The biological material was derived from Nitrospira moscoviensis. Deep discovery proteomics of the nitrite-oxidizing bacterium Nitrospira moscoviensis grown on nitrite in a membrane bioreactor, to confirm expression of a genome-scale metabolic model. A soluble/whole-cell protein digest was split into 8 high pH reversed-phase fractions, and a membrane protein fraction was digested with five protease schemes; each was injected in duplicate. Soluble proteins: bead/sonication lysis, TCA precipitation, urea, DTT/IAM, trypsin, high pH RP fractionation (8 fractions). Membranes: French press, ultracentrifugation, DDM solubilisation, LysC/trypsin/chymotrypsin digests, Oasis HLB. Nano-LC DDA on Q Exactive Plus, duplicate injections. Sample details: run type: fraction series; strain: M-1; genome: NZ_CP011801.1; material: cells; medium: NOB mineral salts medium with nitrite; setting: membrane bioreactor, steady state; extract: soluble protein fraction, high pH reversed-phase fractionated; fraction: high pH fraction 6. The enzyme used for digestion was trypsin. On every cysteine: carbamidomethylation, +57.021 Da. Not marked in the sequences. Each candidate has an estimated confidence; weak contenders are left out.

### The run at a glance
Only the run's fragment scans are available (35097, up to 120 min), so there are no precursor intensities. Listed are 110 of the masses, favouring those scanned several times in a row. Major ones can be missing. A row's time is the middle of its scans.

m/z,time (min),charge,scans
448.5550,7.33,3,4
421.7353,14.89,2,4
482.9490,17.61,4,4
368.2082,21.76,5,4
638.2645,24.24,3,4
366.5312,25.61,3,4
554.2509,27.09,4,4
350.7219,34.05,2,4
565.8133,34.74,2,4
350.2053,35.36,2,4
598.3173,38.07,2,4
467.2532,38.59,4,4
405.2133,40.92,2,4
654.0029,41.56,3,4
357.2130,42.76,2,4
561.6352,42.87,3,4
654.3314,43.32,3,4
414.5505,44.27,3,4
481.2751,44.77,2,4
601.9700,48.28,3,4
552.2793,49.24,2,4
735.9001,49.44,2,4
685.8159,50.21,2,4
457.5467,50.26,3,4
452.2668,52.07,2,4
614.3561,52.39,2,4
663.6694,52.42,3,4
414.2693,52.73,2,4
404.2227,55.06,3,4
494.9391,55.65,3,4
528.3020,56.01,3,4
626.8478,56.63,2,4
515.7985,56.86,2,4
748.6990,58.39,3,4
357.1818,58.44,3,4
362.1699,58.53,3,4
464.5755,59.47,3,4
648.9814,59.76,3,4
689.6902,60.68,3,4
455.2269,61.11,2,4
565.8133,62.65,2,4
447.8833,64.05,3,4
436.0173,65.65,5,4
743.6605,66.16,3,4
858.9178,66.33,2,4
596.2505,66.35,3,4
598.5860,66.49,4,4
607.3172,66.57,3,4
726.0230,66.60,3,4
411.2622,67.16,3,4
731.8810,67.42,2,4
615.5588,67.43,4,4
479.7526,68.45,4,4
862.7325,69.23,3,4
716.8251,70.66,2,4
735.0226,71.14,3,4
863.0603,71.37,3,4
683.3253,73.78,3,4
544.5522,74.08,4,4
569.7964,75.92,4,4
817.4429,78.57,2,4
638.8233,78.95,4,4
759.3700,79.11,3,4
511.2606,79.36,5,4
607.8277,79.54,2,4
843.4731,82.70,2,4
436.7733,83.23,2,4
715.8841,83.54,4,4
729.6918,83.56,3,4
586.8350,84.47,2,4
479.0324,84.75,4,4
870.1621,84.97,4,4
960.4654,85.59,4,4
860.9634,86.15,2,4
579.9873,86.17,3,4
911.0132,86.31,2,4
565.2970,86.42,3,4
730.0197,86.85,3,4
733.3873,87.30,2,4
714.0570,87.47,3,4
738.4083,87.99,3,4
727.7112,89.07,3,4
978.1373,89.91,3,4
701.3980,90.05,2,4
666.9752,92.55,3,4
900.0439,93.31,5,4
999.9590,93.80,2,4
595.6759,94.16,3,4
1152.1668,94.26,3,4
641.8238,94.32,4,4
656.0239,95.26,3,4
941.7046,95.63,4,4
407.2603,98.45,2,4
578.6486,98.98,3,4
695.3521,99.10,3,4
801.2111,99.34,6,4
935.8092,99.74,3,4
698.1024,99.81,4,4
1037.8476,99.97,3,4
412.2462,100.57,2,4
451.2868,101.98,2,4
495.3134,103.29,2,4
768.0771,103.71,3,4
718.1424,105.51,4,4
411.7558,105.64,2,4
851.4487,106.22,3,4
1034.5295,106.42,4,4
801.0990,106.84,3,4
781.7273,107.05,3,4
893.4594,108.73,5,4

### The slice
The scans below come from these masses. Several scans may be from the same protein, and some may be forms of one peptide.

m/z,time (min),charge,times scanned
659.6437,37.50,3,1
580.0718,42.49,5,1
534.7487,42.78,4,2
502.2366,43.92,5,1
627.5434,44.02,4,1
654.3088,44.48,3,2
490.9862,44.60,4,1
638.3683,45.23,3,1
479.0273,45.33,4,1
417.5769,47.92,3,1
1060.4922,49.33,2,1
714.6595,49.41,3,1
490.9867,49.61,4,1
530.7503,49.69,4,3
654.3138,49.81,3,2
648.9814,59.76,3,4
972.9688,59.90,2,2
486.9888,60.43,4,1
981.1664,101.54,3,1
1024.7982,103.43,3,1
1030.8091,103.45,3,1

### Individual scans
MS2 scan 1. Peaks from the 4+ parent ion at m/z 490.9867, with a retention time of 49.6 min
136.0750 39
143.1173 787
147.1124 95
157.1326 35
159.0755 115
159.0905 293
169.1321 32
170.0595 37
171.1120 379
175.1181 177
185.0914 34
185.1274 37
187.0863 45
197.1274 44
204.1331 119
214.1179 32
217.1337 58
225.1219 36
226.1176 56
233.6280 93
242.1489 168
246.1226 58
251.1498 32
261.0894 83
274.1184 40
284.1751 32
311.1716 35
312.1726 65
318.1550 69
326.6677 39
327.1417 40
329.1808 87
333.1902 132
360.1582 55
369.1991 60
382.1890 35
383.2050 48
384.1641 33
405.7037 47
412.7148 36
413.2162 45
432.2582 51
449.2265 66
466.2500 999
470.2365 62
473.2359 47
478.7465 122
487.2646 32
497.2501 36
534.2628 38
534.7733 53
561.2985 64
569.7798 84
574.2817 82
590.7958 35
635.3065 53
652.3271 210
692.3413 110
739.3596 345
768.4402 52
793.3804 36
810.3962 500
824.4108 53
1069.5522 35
Assignments: y1 (147.1124), y2 (333.1902), y3 (432.2582), y4 (561.2985), y5 (692.3413), b4²⁺ (242.1489), b8²⁺ (470.2365), b9²⁺ (534.2628), b10²⁺ (569.7798), b11²⁺ (635.3065), W immonium (159.0905)
Match: KPEKPM(ox)DPQAMMEVWK (almost certain, 98%)
Source protein: DUF1579 domain-containing protein (NITMOv2_0449, A0A0K2G7H0)

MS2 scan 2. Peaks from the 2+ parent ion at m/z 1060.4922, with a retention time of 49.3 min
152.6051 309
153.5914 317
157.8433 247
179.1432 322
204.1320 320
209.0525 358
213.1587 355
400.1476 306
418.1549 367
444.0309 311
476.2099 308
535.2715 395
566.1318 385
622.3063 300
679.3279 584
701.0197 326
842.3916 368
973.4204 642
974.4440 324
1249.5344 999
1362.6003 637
Assignments: y2 (204.1320), y5 (535.2715), y6 (622.3063), y7 (679.3279), y8 (842.3916), y9 (973.4204), y11 (1249.5344), y12 (1362.6003), b2 (213.1587), int DSNT (418.1549)
Match: LVDSNTQIFEMYGSHGHGK (almost certain, 99%)
Source protein: DUF1579 domain-containing protein (NITMOv2_0449, A0A0K2G7H0)

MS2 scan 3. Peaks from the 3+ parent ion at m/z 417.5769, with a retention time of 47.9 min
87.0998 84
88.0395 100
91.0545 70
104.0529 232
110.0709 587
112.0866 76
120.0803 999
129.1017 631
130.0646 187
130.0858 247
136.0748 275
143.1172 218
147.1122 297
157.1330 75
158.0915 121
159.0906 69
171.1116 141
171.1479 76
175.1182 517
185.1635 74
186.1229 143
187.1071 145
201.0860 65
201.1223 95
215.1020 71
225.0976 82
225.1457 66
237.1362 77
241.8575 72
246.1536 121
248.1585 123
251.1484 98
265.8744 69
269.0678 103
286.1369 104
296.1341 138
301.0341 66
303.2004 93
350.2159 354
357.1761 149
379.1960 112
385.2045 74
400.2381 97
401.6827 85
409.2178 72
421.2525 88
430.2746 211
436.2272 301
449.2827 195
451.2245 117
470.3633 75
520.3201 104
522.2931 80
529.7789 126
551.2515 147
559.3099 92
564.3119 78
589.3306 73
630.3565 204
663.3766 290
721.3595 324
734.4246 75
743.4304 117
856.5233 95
Assignments: y1 (175.1182), y2 (246.1536), y4 (430.2746), y5 (559.3099), y6 (630.3565), y7 (743.4304), y8 (856.5233), b2 (171.1116), y1-NH3 (158.0915), a2 (143.1172), int ASH (296.1341), int LAEA (385.2045), int ASHL (409.2178), H immonium (110.0709), R-NH3 immonium (112.0866)
Match: VASHLLAEALAR (almost certain, 99%)
Source protein: Uncharacterized protein (NITMOv2_3206, A0A0K2GF68)

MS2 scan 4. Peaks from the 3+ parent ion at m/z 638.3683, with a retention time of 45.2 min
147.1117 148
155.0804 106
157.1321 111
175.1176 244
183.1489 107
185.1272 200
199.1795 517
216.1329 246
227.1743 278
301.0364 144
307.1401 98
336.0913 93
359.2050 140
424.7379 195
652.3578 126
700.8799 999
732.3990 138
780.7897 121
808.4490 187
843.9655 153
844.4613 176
Assignments: y1 (175.1176), y3 (359.2050), y7²⁺ (424.7379), y12²⁺ (652.3578), y13²⁺ (700.8799), y15²⁺ (808.4490), y16²⁺ (843.9655), b2 (227.1743), a2 (199.1795), int PG (155.0804), int IA-CO (157.1321), int IA (185.1272), int SK (216.1329), y16²⁺ iso1 (844.4613)
Match: LIASKPGLVADVAYRPSR (highly likely, 90%)
Source protein: Uncharacterized protein (NITMOv2_4556, A0A0K2GJ21)

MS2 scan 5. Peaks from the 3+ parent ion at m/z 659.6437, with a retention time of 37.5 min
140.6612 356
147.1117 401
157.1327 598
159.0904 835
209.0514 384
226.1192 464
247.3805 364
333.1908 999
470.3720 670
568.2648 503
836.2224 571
Assignments: y1 (147.1117), y2 (333.1908), y9²⁺ (568.2648), int PQ (226.1192), W immonium (159.0904)
Match: KPEKPM(ox)DPQAM(ox)MEVWK (less likely, 30%) / KPEKPM(ox)DPQAMM(ox)EVWK (less likely, 25%) / none of these (about even, 45%)
Source protein: DUF1579 domain-containing protein (NITMOv2_0449, A0A0K2G7H0), if the peptide is right

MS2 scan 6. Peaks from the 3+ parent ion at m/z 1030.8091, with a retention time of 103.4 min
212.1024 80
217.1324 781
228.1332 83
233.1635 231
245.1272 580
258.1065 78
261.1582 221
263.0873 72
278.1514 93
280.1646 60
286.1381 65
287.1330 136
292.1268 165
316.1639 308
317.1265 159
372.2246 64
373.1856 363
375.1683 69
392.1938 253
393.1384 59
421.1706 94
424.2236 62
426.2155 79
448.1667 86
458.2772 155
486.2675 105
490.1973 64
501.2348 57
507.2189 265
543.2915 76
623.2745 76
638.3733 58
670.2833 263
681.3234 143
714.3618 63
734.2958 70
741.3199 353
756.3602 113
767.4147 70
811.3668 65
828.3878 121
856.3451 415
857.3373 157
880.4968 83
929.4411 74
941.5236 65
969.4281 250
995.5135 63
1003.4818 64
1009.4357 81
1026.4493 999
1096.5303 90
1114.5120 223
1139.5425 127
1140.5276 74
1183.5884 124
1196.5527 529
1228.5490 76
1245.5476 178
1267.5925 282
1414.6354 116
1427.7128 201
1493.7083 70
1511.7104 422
Assignments: y2 (278.1514), y3 (392.1938), y4 (507.2189), y5 (670.2833), y6 (741.3199), y7 (856.3451), y8 (969.4281), y9 (1026.4493), y10 (1139.5425), y11 (1196.5527), y12 (1267.5925), y14 (1511.7104), y14²⁺ (756.3602), b2 (261.1582), b3 (424.2236), b5 (681.3234), b6 (828.3878), b7 (929.4411), b9 (1114.5120), b10 (1245.5476), y3-NH3 (375.1683), y4-NH3 (490.1973), y14-H2O (1493.7083), b6-NH3 (811.3668), a2 (233.1635), int PF-CO (217.1324), int GIG (228.1332), int PF (245.1272), int QE (258.1065), int GID (286.1381), int TGQ (287.1330), int YQ (292.1268), int PFA (316.1639), int GQM (317.1265), int QPF (373.1856), int YDN (393.1384), int YQE (421.1706), int PFAGI (486.2675), int PFAGIG (543.2915)
Match: FLYQEFTGQMM(ox)GQPFAGIGIDAYDNMK at M+2 (highly likely, 85%) / FLYQEFTGQM(ox)MGQPFAGIGIDAYDNMK at M+2 (less likely, 5%)
Source protein: DUF1579 domain-containing protein (NITMOv2_0449, A0A0K2G7H0)

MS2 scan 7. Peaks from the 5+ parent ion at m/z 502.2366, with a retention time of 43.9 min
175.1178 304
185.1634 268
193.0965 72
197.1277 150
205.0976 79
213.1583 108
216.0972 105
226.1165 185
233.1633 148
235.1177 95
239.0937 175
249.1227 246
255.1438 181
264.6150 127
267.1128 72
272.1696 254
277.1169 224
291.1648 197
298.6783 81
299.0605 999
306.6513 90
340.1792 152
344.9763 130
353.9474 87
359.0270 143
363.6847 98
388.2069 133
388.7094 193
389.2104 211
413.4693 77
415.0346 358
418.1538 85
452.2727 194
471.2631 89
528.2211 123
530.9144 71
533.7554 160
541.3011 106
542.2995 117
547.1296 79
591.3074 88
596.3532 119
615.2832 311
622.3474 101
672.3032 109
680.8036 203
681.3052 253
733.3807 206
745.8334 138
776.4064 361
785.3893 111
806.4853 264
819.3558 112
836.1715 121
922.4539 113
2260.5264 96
Relative to scan 2, the neutral mass is about 387.18 Da heavier. The peaks in common include that scan's b2. Moved by the same mass: that scan's y2 to 591.3074 (y6 here), y5 to 922.4539 (y9 here).
Assignments: y3 (291.1648), y6 (591.3074), y8 (785.3893), y9 (922.4539), y11²⁺ (533.7554), y12²⁺ (615.2832), y13²⁺ (680.8036), b2 (213.1583), a2 (185.1634), y13²⁺ iso1 (681.3052)
Match: LVDSNTQIFEMYGSHGHGKDSGK (highly likely, 90%)
Source protein: DUF1579 domain-containing protein (NITMOv2_0449, A0A0K2G7H0)

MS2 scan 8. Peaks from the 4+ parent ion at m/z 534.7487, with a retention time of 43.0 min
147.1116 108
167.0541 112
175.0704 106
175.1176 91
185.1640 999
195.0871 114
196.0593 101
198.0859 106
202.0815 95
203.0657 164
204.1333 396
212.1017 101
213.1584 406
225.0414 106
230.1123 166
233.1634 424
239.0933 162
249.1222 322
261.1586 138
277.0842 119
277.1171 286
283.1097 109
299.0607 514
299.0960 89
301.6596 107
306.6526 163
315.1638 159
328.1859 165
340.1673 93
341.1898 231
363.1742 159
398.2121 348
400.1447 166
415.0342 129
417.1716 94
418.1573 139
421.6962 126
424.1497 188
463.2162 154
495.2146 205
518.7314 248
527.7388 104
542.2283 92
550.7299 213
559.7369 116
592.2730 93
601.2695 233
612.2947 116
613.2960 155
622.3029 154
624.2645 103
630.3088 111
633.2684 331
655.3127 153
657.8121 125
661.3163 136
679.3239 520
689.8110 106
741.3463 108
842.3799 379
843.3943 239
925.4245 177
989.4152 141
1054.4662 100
Relative to scan 2, the neutral mass is about 16.00 Da heavier. Shared peaks include scan 2's b2, y2, y6, y7 and y8. Moved by the same mass: that scan's y9 to 989.4152.
Assignments: y1 (147.1116), y2 (204.1333), y3 (341.1898), y4 (398.2121), y6 (622.3029), y7 (679.3239), y7²⁺ (340.1673), y8 (842.3799), y8²⁺ (421.6962), y9 (989.4152), y9²⁺ (495.2146), y10²⁺ (559.7369), y11²⁺ (633.2684), y12²⁺ (689.8110), b2 (213.1584), b3 (328.1859), b6 (630.3088), y7-H2O (661.3163), y9-CH4SO (925.4245), y9-CH4SO²⁺ (463.2162), y10-CH4SO (1054.4662), y10-CH4SO²⁺ (527.7388), y10-H2O²⁺ (550.7299), y11-CH4SO²⁺ (601.2695), y11-H2O²⁺ (624.2645), y12-CH4SO²⁺ (657.8121), b6-H2O (612.2947), b7-NH3 (741.3463), a2 (185.1640), int DS-CO (175.0704), int HG (195.0871), int SN (202.0815), int DS (203.0657), int TQ-H2O (212.1017), int TQ (230.1123), int IF-CO (233.1634), int FE-CO (249.1222), int IF (261.1586), int EM(ox) (277.0842), int FE (277.1171), int DSNT (418.1573), int FEM(ox) (424.1497)
Match: LVDSNTQIFEM(ox)YGSHGHGK (almost certain, 99%)
Source protein: DUF1579 domain-containing protein (NITMOv2_0449, A0A0K2G7H0)

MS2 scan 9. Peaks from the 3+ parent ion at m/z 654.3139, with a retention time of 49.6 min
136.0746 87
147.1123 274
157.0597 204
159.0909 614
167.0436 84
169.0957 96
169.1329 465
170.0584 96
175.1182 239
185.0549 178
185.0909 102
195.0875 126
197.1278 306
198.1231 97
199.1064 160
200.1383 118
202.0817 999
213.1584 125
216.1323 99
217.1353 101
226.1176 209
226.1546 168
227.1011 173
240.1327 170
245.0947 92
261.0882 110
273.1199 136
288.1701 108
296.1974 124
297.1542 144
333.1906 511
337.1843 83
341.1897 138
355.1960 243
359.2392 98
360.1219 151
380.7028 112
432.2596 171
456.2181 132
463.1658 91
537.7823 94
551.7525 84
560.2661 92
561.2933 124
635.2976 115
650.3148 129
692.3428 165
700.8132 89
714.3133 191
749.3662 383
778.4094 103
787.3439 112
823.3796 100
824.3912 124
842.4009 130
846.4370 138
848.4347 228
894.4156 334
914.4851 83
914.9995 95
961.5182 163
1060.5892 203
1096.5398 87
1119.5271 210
The same neutral mass as scan 1, at another charge and at about the same time. Shared peaks include scan 1's b11²⁺, y1, y2, y3, y4 and y5.
Assignments: y1 (147.1123), y2 (333.1906), y3 (432.2596), y4 (561.2933), y5 (692.3428), y6 (823.3796), y7 (894.4156), y9 (1119.5271), y9²⁺ (560.2661), b2 (226.1546), b3 (355.1960), b7 (842.4009), b11²⁺ (635.2976), b12²⁺ (700.8132), y9-NH3²⁺ (551.7525), b3-H2O (337.1843), b3-H2O²⁺ (169.0957), b7-CH4SO (778.4094), b7-H2O (824.3912), int PQA (297.1542), int PM(ox)D (360.1219), int AMME (463.1658), int PEKPM(ox)D (714.3133), W immonium (159.0909)
Match: KPEKPM(ox)DPQAMMEVWK (almost certain, 99%)
Source protein: DUF1579 domain-containing protein (NITMOv2_0449, A0A0K2G7H0)
Probable co-eluting peptide: SNAPVVSKPSENLNIVIVGHVDHGK, charge 4, m/z 653.35; its peaks: b2 (202.0817), b3 (273.1199), y3 (341.1897), y4 (456.2181), y7 (749.3662), y8 (848.4347), y9 (961.5182), y10 (1060.5892)

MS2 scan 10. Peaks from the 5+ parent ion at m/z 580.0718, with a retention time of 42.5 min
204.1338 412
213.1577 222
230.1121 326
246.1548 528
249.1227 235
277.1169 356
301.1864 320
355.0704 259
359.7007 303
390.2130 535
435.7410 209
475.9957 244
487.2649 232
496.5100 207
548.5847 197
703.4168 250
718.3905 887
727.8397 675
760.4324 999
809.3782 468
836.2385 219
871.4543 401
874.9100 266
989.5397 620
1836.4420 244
Assignments: y14²⁺ (727.8397), y15²⁺ (809.3782), y16²⁺ (874.9100), b2 (213.1577), b8 (871.4543)
Match: LVDSNTQIFEMYGSHGHGKDSGKEMK at M+1 (about even, 60%) / none of these (about even, 40%)
Source protein: DUF1579 domain-containing protein (NITMOv2_0449, A0A0K2G7H0), if the peptide is right

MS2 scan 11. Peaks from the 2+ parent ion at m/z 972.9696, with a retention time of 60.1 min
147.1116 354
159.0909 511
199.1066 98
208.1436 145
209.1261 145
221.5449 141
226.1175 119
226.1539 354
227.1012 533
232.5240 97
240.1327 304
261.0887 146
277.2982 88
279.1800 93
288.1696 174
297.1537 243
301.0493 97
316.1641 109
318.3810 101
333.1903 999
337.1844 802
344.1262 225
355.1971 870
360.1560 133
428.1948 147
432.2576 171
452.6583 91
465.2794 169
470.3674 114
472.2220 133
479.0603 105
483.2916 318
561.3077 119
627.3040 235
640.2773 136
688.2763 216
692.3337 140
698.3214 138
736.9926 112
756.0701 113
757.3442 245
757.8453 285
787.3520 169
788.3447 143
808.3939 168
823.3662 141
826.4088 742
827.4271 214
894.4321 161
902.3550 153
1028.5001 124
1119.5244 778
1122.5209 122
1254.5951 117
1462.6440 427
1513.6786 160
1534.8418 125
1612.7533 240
Relative to scan 1, this peptide measures about 15.99 Da lighter. The peaks in common include scan 1's y1, y2, y3, y4 and y5. Shifted by that mass, divided by the ion's charge: that scan's b11²⁺ to 627.3040.
Assignments: y1 (147.1116), y2 (333.1903), y3 (432.2576), y4 (561.3077), y5 (692.3337), y7 (894.4321), y9 (1119.5244), y12 (1462.6440), b2 (226.1539), b3 (355.1971), b4 (483.2916), b7 (826.4088), b11²⁺ (627.3040), b13 (1513.6786), b13²⁺ (757.3442), b14 (1612.7533), y2-NH3 (316.1641), y13-NH3²⁺ (787.3520), b2-H2O (208.1436), b2-NH3 (209.1261), b3-H2O (337.1844), b4-H2O (465.2794), b7-H2O (808.3939), int PE-CO (199.1066), int PQ (226.1175), int PE (227.1012), int ME (261.0887), int PQA (297.1537), int PMD (344.1262), int MEV (360.1560), int PQAM (428.1948), int KPMD (472.2220), int PMDPQA (640.2773), int PQAMME (688.2763), W immonium (159.0909), b13²⁺ iso1 (757.8453)
Match: KPEKPMDPQAMMEVWK (highly likely, 95%)
Source protein: DUF1579 domain-containing protein (NITMOv2_0449, A0A0K2G7H0)

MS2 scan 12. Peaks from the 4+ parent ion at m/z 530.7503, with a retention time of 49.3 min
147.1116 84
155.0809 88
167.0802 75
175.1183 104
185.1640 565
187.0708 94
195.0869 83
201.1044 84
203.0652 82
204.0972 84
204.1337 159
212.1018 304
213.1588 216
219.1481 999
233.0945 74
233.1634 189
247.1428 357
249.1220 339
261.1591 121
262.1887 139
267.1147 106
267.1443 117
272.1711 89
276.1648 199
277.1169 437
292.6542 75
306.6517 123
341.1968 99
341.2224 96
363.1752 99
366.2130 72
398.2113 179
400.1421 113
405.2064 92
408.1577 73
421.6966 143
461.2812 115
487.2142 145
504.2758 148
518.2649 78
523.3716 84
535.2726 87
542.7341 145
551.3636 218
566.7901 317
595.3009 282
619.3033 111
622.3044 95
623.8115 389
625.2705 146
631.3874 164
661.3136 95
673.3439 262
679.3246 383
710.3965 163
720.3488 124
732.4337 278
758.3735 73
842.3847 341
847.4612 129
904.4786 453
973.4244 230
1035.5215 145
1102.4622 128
Same neutral mass as scan 2, at another charge and at about the same time. Recurring here: that scan's b2, y2, y5, y6, y7, y8 and y9.
Assignments: y1 (147.1116), y2 (204.1337), y3 (341.1968), y4 (398.2113), y5 (535.2726), y6 (622.3044), y7 (679.3246), y8 (842.3847), y8²⁺ (421.6966), y9 (973.4244), y9²⁺ (487.2142), y10 (1102.4622), y11²⁺ (625.2705), b2 (213.1588), b7 (758.3735), y7-H2O (661.3136), y10-H2O²⁺ (542.7341), a2 (185.1640), int FEM (408.1577)
Match: LVDSNTQIFEMYGSHGHGK (almost certain, 99%)
Source protein: DUF1579 domain-containing protein (NITMOv2_0449, A0A0K2G7H0)
Probable co-eluting peptide: FVVGGPMGDTGLTGRK, charge 3, m/z 531.28; its peaks: b2 (247.1428), y4 (461.2812), y6 (631.3874), y7 (732.4337), y8 (847.4612), y9 (904.4786), y10 (1035.5215)

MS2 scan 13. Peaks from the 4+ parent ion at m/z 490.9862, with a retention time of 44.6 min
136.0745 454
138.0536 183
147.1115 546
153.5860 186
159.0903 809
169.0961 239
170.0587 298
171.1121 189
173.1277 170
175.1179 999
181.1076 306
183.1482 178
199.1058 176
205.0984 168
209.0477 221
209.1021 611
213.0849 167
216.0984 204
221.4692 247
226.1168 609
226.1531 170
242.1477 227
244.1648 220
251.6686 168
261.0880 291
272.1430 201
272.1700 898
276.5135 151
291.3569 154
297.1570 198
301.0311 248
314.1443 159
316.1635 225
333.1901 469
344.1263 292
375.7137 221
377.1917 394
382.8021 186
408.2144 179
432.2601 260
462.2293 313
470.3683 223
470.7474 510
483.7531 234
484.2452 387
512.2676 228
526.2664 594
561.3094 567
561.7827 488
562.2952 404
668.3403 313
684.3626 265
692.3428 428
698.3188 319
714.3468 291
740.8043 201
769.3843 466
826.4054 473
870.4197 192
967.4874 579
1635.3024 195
The same precursor as scan 1, but 5 min earlier. A modification may sit on another residue here, which would move the fragments between the two sites. Recurring here: scan 1's b4²⁺, y1, y2, y3, y4 and y5.
Assignments: y1 (147.1115), y2 (333.1901), y3 (432.2601), y4 (561.3094), y5 (692.3428), b2 (226.1531), b4²⁺ (242.1477), b7 (826.4054), b8²⁺ (462.2293), b9²⁺ (526.2664), b10²⁺ (561.7827), y2-NH3 (316.1635), y4-H2O²⁺ (272.1430), b3-H2O²⁺ (169.0961), int PMD (344.1263), W immonium (159.0903)
Match: KPEKPMDPQAM(ox)MEVWK (highly likely, 95%)
Source protein: DUF1579 domain-containing protein (NITMOv2_0449, A0A0K2G7H0)

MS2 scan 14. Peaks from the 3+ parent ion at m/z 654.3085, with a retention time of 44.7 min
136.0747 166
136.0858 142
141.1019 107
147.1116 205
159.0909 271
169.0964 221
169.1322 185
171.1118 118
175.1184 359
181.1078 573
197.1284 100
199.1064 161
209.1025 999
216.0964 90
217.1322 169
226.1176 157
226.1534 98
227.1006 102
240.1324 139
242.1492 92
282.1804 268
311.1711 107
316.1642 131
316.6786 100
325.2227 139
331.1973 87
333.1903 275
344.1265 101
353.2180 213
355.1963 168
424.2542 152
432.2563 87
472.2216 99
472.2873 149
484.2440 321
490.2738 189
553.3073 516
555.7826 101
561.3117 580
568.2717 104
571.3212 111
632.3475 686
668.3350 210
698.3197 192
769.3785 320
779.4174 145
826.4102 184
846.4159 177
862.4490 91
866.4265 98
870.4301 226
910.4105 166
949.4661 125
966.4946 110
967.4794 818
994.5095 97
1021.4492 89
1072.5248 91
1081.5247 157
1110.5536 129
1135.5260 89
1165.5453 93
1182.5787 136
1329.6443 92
Assignments: y1 (147.1116), y2 (333.1903), y3 (432.2563), y7 (910.4105), y9 (1135.5260), y9²⁺ (568.2717), b2 (226.1534), b3 (355.1963), b4²⁺ (242.1492), b7 (826.4102), y2-NH3 (316.1642), y7-CH4SO (846.4159), y8-NH3 (1021.4492), b3-H2O²⁺ (169.0964), int PMD (344.1265), int KPMD (472.2216), int PEKPMD (698.3197), W immonium (159.0909)
Match: KPEKPMDPQAMM(ox)EVWK (about even, 45%) / KPEKPMDPQAM(ox)MEVWK (about even, 45%)
Source protein: DUF1579 domain-containing protein (NITMOv2_0449, A0A0K2G7H0)

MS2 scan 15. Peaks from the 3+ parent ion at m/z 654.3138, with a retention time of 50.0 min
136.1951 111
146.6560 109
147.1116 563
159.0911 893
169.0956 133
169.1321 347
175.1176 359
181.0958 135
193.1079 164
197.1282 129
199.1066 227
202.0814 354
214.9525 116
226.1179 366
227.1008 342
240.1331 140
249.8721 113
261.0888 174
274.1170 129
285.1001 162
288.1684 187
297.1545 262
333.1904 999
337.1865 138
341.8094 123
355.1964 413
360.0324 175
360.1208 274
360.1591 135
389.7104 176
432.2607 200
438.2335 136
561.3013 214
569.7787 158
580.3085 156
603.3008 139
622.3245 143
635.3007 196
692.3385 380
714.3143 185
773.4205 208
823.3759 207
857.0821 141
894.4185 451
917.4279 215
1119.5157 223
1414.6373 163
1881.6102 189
Same precursor as scan 9 and at about the same time. The peaks in common include that scan's y1, y2, y3, y4, y5, y6, y7 and y9.
Assignments: y1 (147.1116), y2 (333.1904), y3 (432.2607), y4 (561.3013), y5 (692.3385), y6 (823.3759), y7 (894.4185), y9 (1119.5157), b3 (355.1964), b10²⁺ (569.7787), b11²⁺ (635.3007), y12-CH4SO (1414.6373), b3-H2O (337.1865), b3-H2O²⁺ (169.0956), int PE-CO (199.1066), int PQ (226.1179), int PE (227.1008), int ME (261.0888), int PQA (297.1545), int PM(ox)D (360.1208), int MEV (360.1591), int PEKPM(ox)D (714.3143), W immonium (159.0911)
Match: KPEKPM(ox)DPQAMMEVWK (almost certain, 99%)
Source protein: DUF1579 domain-containing protein (NITMOv2_0449, A0A0K2G7H0)

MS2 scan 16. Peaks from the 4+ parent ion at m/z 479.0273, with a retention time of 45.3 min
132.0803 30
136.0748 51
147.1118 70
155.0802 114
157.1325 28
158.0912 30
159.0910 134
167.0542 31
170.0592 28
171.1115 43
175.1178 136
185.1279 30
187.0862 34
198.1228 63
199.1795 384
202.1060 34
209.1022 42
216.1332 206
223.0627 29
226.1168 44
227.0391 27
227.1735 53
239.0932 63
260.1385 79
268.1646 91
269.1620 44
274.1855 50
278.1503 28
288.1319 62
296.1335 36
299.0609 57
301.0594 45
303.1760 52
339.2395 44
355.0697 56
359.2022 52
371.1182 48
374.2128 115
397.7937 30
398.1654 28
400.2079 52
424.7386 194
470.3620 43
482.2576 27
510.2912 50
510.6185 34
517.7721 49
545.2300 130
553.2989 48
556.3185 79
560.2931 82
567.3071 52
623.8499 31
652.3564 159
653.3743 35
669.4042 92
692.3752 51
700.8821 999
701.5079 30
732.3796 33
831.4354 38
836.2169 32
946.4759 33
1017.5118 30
Same neutral mass as scan 4, at another charge and at about the same time. Shared peaks include scan 4's b2, y1, y3, y7²⁺, y12²⁺ and y13²⁺.
Assignments: y1 (175.1178), y3 (359.2022), y7²⁺ (424.7386), y8²⁺ (482.2576), y9²⁺ (517.7721), y10²⁺ (567.3071), y11²⁺ (623.8499), y12²⁺ (652.3564), y13²⁺ (700.8821), y14³⁺ (510.2912), b2 (227.1735), y1-NH3 (158.0912), y6-NH3 (732.3796), y7-NH3 (831.4354), y8-NH3 (946.4759), y9-NH3 (1017.5118), y13-NH3²⁺ (692.3752), a2 (199.1795), int PG (155.0802), int IA-CO (157.1325), int GL (171.1115), int IA (185.1279), int SK-H2O (198.1228), int SK (216.1332), int PGL (268.1646), int PGLVAD (553.2989), Y immonium (136.0748)
Match: LIASKPGLVADVAYRPSR (almost certain, 99%)
Source protein: Uncharacterized protein (NITMOv2_4556, A0A0K2GJ21)

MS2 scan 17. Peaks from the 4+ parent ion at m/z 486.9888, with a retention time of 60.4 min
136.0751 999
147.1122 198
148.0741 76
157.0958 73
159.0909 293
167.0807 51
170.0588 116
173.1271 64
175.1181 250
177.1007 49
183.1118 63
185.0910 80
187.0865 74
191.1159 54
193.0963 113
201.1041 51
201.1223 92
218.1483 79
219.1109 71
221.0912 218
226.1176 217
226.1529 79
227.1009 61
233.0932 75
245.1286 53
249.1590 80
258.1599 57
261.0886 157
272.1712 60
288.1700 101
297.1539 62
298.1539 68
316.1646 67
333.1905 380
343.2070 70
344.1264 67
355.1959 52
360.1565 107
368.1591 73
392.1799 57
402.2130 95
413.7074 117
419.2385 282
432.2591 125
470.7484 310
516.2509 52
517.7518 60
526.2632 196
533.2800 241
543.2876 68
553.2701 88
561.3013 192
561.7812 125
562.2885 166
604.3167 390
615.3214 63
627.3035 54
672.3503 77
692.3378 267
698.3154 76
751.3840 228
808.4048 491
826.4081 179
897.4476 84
The same neutral mass as scan 11, in a different charge state and at about the same time. Shared peaks include that scan's b3, b7, b11²⁺, y1, y2, y3, y4 and y5.
Assignments: y1 (147.1122), y2 (333.1905), y3 (432.2591), y4 (561.3013), y5 (692.3378), b2 (226.1529), b3 (355.1959), b7 (826.4081), b7²⁺ (413.7074), b9²⁺ (526.2632), b10²⁺ (561.7812), b11²⁺ (627.3035), y2-NH3 (316.1646), y4-H2O (543.2876), b7-H2O (808.4048), b9-NH3²⁺ (517.7518), b10-NH3²⁺ (553.2701), int PQA (297.1539), int PMD (344.1264), int MEV (360.1565), int PEKPMD (698.3154), W immonium (159.0909)
Match: KPEKPMDPQAMMEVWK (almost certain, 99%)
Source protein: DUF1579 domain-containing protein (NITMOv2_0449, A0A0K2G7H0)

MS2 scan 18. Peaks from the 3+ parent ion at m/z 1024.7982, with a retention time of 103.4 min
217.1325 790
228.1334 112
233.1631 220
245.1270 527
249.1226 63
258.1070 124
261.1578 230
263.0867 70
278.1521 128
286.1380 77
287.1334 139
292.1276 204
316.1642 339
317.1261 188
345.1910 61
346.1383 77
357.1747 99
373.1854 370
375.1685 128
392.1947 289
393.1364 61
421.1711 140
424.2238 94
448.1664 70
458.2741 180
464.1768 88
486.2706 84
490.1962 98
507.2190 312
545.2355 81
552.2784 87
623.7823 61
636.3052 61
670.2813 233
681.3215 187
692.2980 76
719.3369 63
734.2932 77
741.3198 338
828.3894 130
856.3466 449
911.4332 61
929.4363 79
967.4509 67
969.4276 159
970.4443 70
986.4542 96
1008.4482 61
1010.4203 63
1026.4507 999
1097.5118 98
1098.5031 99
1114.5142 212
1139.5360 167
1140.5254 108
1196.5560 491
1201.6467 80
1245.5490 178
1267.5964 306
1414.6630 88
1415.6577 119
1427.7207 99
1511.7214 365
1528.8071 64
Assignments: y2 (278.1521), y3 (392.1947), y4 (507.2190), y5 (670.2813), y6 (741.3198), y7 (856.3466), y8 (969.4276), y9 (1026.4507), y10 (1139.5360), y11 (1196.5560), y12 (1267.5964), y13 (1414.6630), y14 (1511.7214), b2 (261.1578), b3 (424.2238), b4 (552.2784), b5 (681.3215), b6 (828.3894), b7 (929.4363), b8 (986.4542), b9 (1114.5142), b10 (1245.5490), y3-NH3 (375.1685), y4-NH3 (490.1962), y9-H2O (1008.4482), b7-H2O (911.4332), a2 (233.1631), int PF-CO (217.1325), int GIG (228.1334), int PF (245.1270), int FT (249.1226), int QE (258.1070), int MM (263.0867), int GID (286.1380), int TGQ (287.1334), int YQ (292.1276), int PFA (316.1642), int GQM (317.1261), int GIDA (357.1747), int QPF (373.1854), int YDN (393.1364), int YQE (421.1711), int GQMM (448.1664), int AYDN (464.1768), int PFAGI (486.2706), y13 iso1 (1415.6577)
Match: FLYQEFTGQMMGQPFAGIGIDAYDNMK (almost certain, 99%)
Source protein: DUF1579 domain-containing protein (NITMOv2_0449, A0A0K2G7H0)

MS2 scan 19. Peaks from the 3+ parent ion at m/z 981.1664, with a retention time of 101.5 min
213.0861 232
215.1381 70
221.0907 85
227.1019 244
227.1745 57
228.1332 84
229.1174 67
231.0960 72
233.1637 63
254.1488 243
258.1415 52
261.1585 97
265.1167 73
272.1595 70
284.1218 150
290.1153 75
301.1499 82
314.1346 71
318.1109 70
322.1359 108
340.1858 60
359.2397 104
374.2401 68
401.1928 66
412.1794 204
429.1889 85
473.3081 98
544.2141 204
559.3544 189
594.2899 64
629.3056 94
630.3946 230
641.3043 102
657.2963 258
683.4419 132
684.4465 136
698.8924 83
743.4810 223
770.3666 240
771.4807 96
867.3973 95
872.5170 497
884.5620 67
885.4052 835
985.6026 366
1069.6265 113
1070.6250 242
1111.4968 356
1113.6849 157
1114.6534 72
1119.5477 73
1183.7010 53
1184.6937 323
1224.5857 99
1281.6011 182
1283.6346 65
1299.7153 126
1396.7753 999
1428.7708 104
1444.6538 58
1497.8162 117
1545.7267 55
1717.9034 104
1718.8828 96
Assignments: y3 (359.2397), y5 (559.3544), y6 (630.3946), y7 (743.4810), y8 (872.5170), y9 (985.6026), y11 (1184.6937), y12 (1299.7153), y13 (1396.7753), y13²⁺ (698.8924), y14 (1497.8162), y16 (1717.9034), b4 (429.1889), b5 (544.2141), b6 (657.2963), b8 (885.4052), b10 (1111.4968), b11 (1224.5857), b12 (1281.6011), b12²⁺ (641.3043), b13 (1444.6538), b14 (1545.7267), b8-H2O (867.3973), a4 (401.1928), a6 (629.3056), int DP (213.0861), int GY (221.0907), int PE (227.1019), int LL (227.1745), int DL (229.1174), int LAS-H2O (254.1488), int YT (265.1167), int LAS (272.1595), int PDA (284.1218), int TPD (314.1346), int GYT (322.1359), int PEI (340.1858), int PDAQ (412.1794)
Match: AGYHDLLDPEIGYTPDAQIELASIALR (almost certain, 99%)
Source protein: Uncharacterized protein (NITMOv2_4556, A0A0K2GJ21)

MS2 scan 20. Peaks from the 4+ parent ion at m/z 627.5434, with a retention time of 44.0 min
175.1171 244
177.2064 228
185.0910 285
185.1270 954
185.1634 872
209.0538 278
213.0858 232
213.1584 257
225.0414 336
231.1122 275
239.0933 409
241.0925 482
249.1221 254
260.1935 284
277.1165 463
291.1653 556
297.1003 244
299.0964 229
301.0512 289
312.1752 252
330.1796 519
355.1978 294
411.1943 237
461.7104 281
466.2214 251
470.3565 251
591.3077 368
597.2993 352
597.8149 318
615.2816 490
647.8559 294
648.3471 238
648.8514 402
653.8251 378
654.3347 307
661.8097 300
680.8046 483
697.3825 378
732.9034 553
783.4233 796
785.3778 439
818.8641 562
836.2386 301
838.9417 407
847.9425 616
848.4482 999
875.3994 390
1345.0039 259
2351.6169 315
The same neutral mass as scan 7, in a different charge state and at about the same time. Recurring here: scan 7's b2, y3, y6, y8, y12²⁺ and y13²⁺.
Assignments: y3 (291.1653), y6 (591.3077), y8 (785.3778), y12²⁺ (615.2816), y13²⁺ (680.8046), y15²⁺ (818.8641), y16²⁺ (875.3994), b2 (213.1584), a2 (185.1634)
Match: LVDSNTQIFEMYGSHGHGKDSGK (highly likely, 90%)
Source protein: DUF1579 domain-containing protein (NITMOv2_0449, A0A0K2G7H0)

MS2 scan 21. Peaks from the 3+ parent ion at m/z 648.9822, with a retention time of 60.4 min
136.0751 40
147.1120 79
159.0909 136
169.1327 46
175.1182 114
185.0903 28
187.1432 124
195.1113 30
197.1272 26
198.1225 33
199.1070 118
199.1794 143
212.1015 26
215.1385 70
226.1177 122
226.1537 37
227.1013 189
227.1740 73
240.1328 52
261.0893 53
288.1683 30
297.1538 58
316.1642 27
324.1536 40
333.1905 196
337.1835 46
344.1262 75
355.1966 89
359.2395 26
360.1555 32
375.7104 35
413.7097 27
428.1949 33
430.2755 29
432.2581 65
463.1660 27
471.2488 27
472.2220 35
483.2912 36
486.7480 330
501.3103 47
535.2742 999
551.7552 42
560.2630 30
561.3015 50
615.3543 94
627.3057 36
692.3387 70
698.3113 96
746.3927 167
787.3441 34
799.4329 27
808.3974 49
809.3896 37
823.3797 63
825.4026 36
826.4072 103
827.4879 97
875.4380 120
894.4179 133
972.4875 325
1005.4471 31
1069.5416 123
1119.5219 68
The same neutral mass as scan 11, at another charge and at about the same time. The peaks in common include scan 11's b11²⁺, y1, y2, y3, y4, y5, y7 and y9.
Assignments: y1 (147.1120), y2 (333.1905), y3 (432.2581), y4 (561.3015), y5 (692.3387), y6 (823.3797), y7 (894.4179), y9 (1119.5219), y9²⁺ (560.2630), b2 (226.1537), b3 (355.1966), b4 (483.2912), b7 (826.4072), b7²⁺ (413.7097), b11²⁺ (627.3057), y2-NH3 (316.1642), y8-NH3 (1005.4471), y9-NH3²⁺ (551.7552), b3-H2O (337.1835), b7-H2O (808.3974), b7-NH3 (809.3896), int PQA (297.1538), int PMD (344.1262), int MEV (360.1555), int PQAM (428.1949), int AMME (463.1660), int KPMD (472.2220), int PEKPMD (698.3113), W immonium (159.0909)
Match: KPEKPMDPQAMMEVWK (almost certain, 99%)
Source protein: DUF1579 domain-containing protein (NITMOv2_0449, A0A0K2G7H0)

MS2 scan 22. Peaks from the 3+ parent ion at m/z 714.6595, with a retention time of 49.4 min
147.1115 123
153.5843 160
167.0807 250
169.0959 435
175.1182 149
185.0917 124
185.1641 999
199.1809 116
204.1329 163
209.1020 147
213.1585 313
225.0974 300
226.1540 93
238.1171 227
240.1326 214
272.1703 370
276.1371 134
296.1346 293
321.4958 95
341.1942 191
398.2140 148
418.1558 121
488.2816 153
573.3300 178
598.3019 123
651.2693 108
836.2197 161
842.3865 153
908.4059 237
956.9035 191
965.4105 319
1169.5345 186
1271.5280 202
Assignments: y1 (147.1115), y2 (204.1329), y3 (341.1942), y4 (398.2140), y8 (842.3865), y11 (1271.5280), y17²⁺ (965.4105), b2 (213.1585), b10 (1169.5345), y17-NH3²⁺ (956.9035), a2 (185.1641), int SH (225.0974), int DSNT (418.1558)
Match: LVDSNTQIFEMYGSHGHGK and a sodium ion in place of a proton (+21.982 Da), position not fixed by the fragments (about even, 40%) / none of these (about even, 60%)
Source protein: DUF1579 domain-containing protein (NITMOv2_0449, A0A0K2G7H0), if the peptide is right

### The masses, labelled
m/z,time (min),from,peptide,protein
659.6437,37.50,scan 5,KPEKPM(ox)DPQAM(ox)MEVWK (only a guess),"DUF1579 domain-containing protein (A0A0K2G7H0), if the peptide is right"
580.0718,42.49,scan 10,LVDSNTQIFEMYGSHGHGKDSGKEMK at M+1 (uncertain),"DUF1579 domain-containing protein (A0A0K2G7H0), if the peptide is right"
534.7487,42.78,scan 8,LVDSNTQIFEM(ox)YGSHGHGK,DUF1579 domain-containing protein (A0A0K2G7H0)
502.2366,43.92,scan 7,LVDSNTQIFEMYGSHGHGKDSGK,DUF1579 domain-containing protein (A0A0K2G7H0)
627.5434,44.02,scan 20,LVDSNTQIFEMYGSHGHGKDSGK,DUF1579 domain-containing protein (A0A0K2G7H0)
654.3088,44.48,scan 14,KPEKPMDPQAMM(ox)EVWK (site uncertain),DUF1579 domain-containing protein (A0A0K2G7H0)
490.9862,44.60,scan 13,KPEKPMDPQAM(ox)MEVWK,DUF1579 domain-containing protein (A0A0K2G7H0)
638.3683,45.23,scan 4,LIASKPGLVADVAYRPSR,Uncharacterized protein (A0A0K2GJ21)
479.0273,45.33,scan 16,LIASKPGLVADVAYRPSR,Uncharacterized protein (A0A0K2GJ21)
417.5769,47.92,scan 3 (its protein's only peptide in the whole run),VASHLLAEALAR,Uncharacterized protein (A0A0K2GF68) (rests on one peptide)
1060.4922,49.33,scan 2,LVDSNTQIFEMYGSHGHGK,DUF1579 domain-containing protein (A0A0K2G7H0)
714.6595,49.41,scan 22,LVDSNTQIFEMYGSHGHGK with a sodium ion in place of a proton (+21.982 Da) (unlocalised) (only a guess),"DUF1579 domain-containing protein (A0A0K2G7H0), if the peptide is right"
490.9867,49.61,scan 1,KPEKPM(ox)DPQAMMEVWK,DUF1579 domain-containing protein (A0A0K2G7H0)
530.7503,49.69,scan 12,LVDSNTQIFEMYGSHGHGK,DUF1579 domain-containing protein (A0A0K2G7H0)
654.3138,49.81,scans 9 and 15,KPEKPM(ox)DPQAMMEVWK,DUF1579 domain-containing protein (A0A0K2G7H0)
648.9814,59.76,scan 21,KPEKPMDPQAMMEVWK,DUF1579 domain-containing protein (A0A0K2G7H0)
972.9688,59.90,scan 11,KPEKPMDPQAMMEVWK,DUF1579 domain-containing protein (A0A0K2G7H0)
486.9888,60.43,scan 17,KPEKPMDPQAMMEVWK,DUF1579 domain-containing protein (A0A0K2G7H0)
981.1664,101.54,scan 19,AGYHDLLDPEIGYTPDAQIELASIALR,Uncharacterized protein (A0A0K2GJ21)
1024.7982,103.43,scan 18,FLYQEFTGQMMGQPFAGIGIDAYDNMK,DUF1579 domain-containing protein (A0A0K2G7H0)
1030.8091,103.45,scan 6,FLYQEFTGQMM(ox)GQPFAGIGIDAYDNMK at M+2 (site uncertain),DUF1579 domain-containing protein (A0A0K2G7H0)

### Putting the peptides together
- Scans 1, 2, 6, 7, 8, 9, 11, 12, 13, 14, 15, 17, 18, 20 and 21: 4 peptides of DUF1579 domain-containing protein (NITMOv2_0449, A0A0K2G7H0). These scans cover residues 26-41, 91-117 and 168-190 of its 203 residues. Scans 5, 10 and 22 may belong here too.
- Scans 4, 16 and 19: 2 peptides of Uncharacterized protein (NITMOv2_4556, A0A0K2GJ21). These scans cover residues 337-354 and 479-505 of its 671 residues.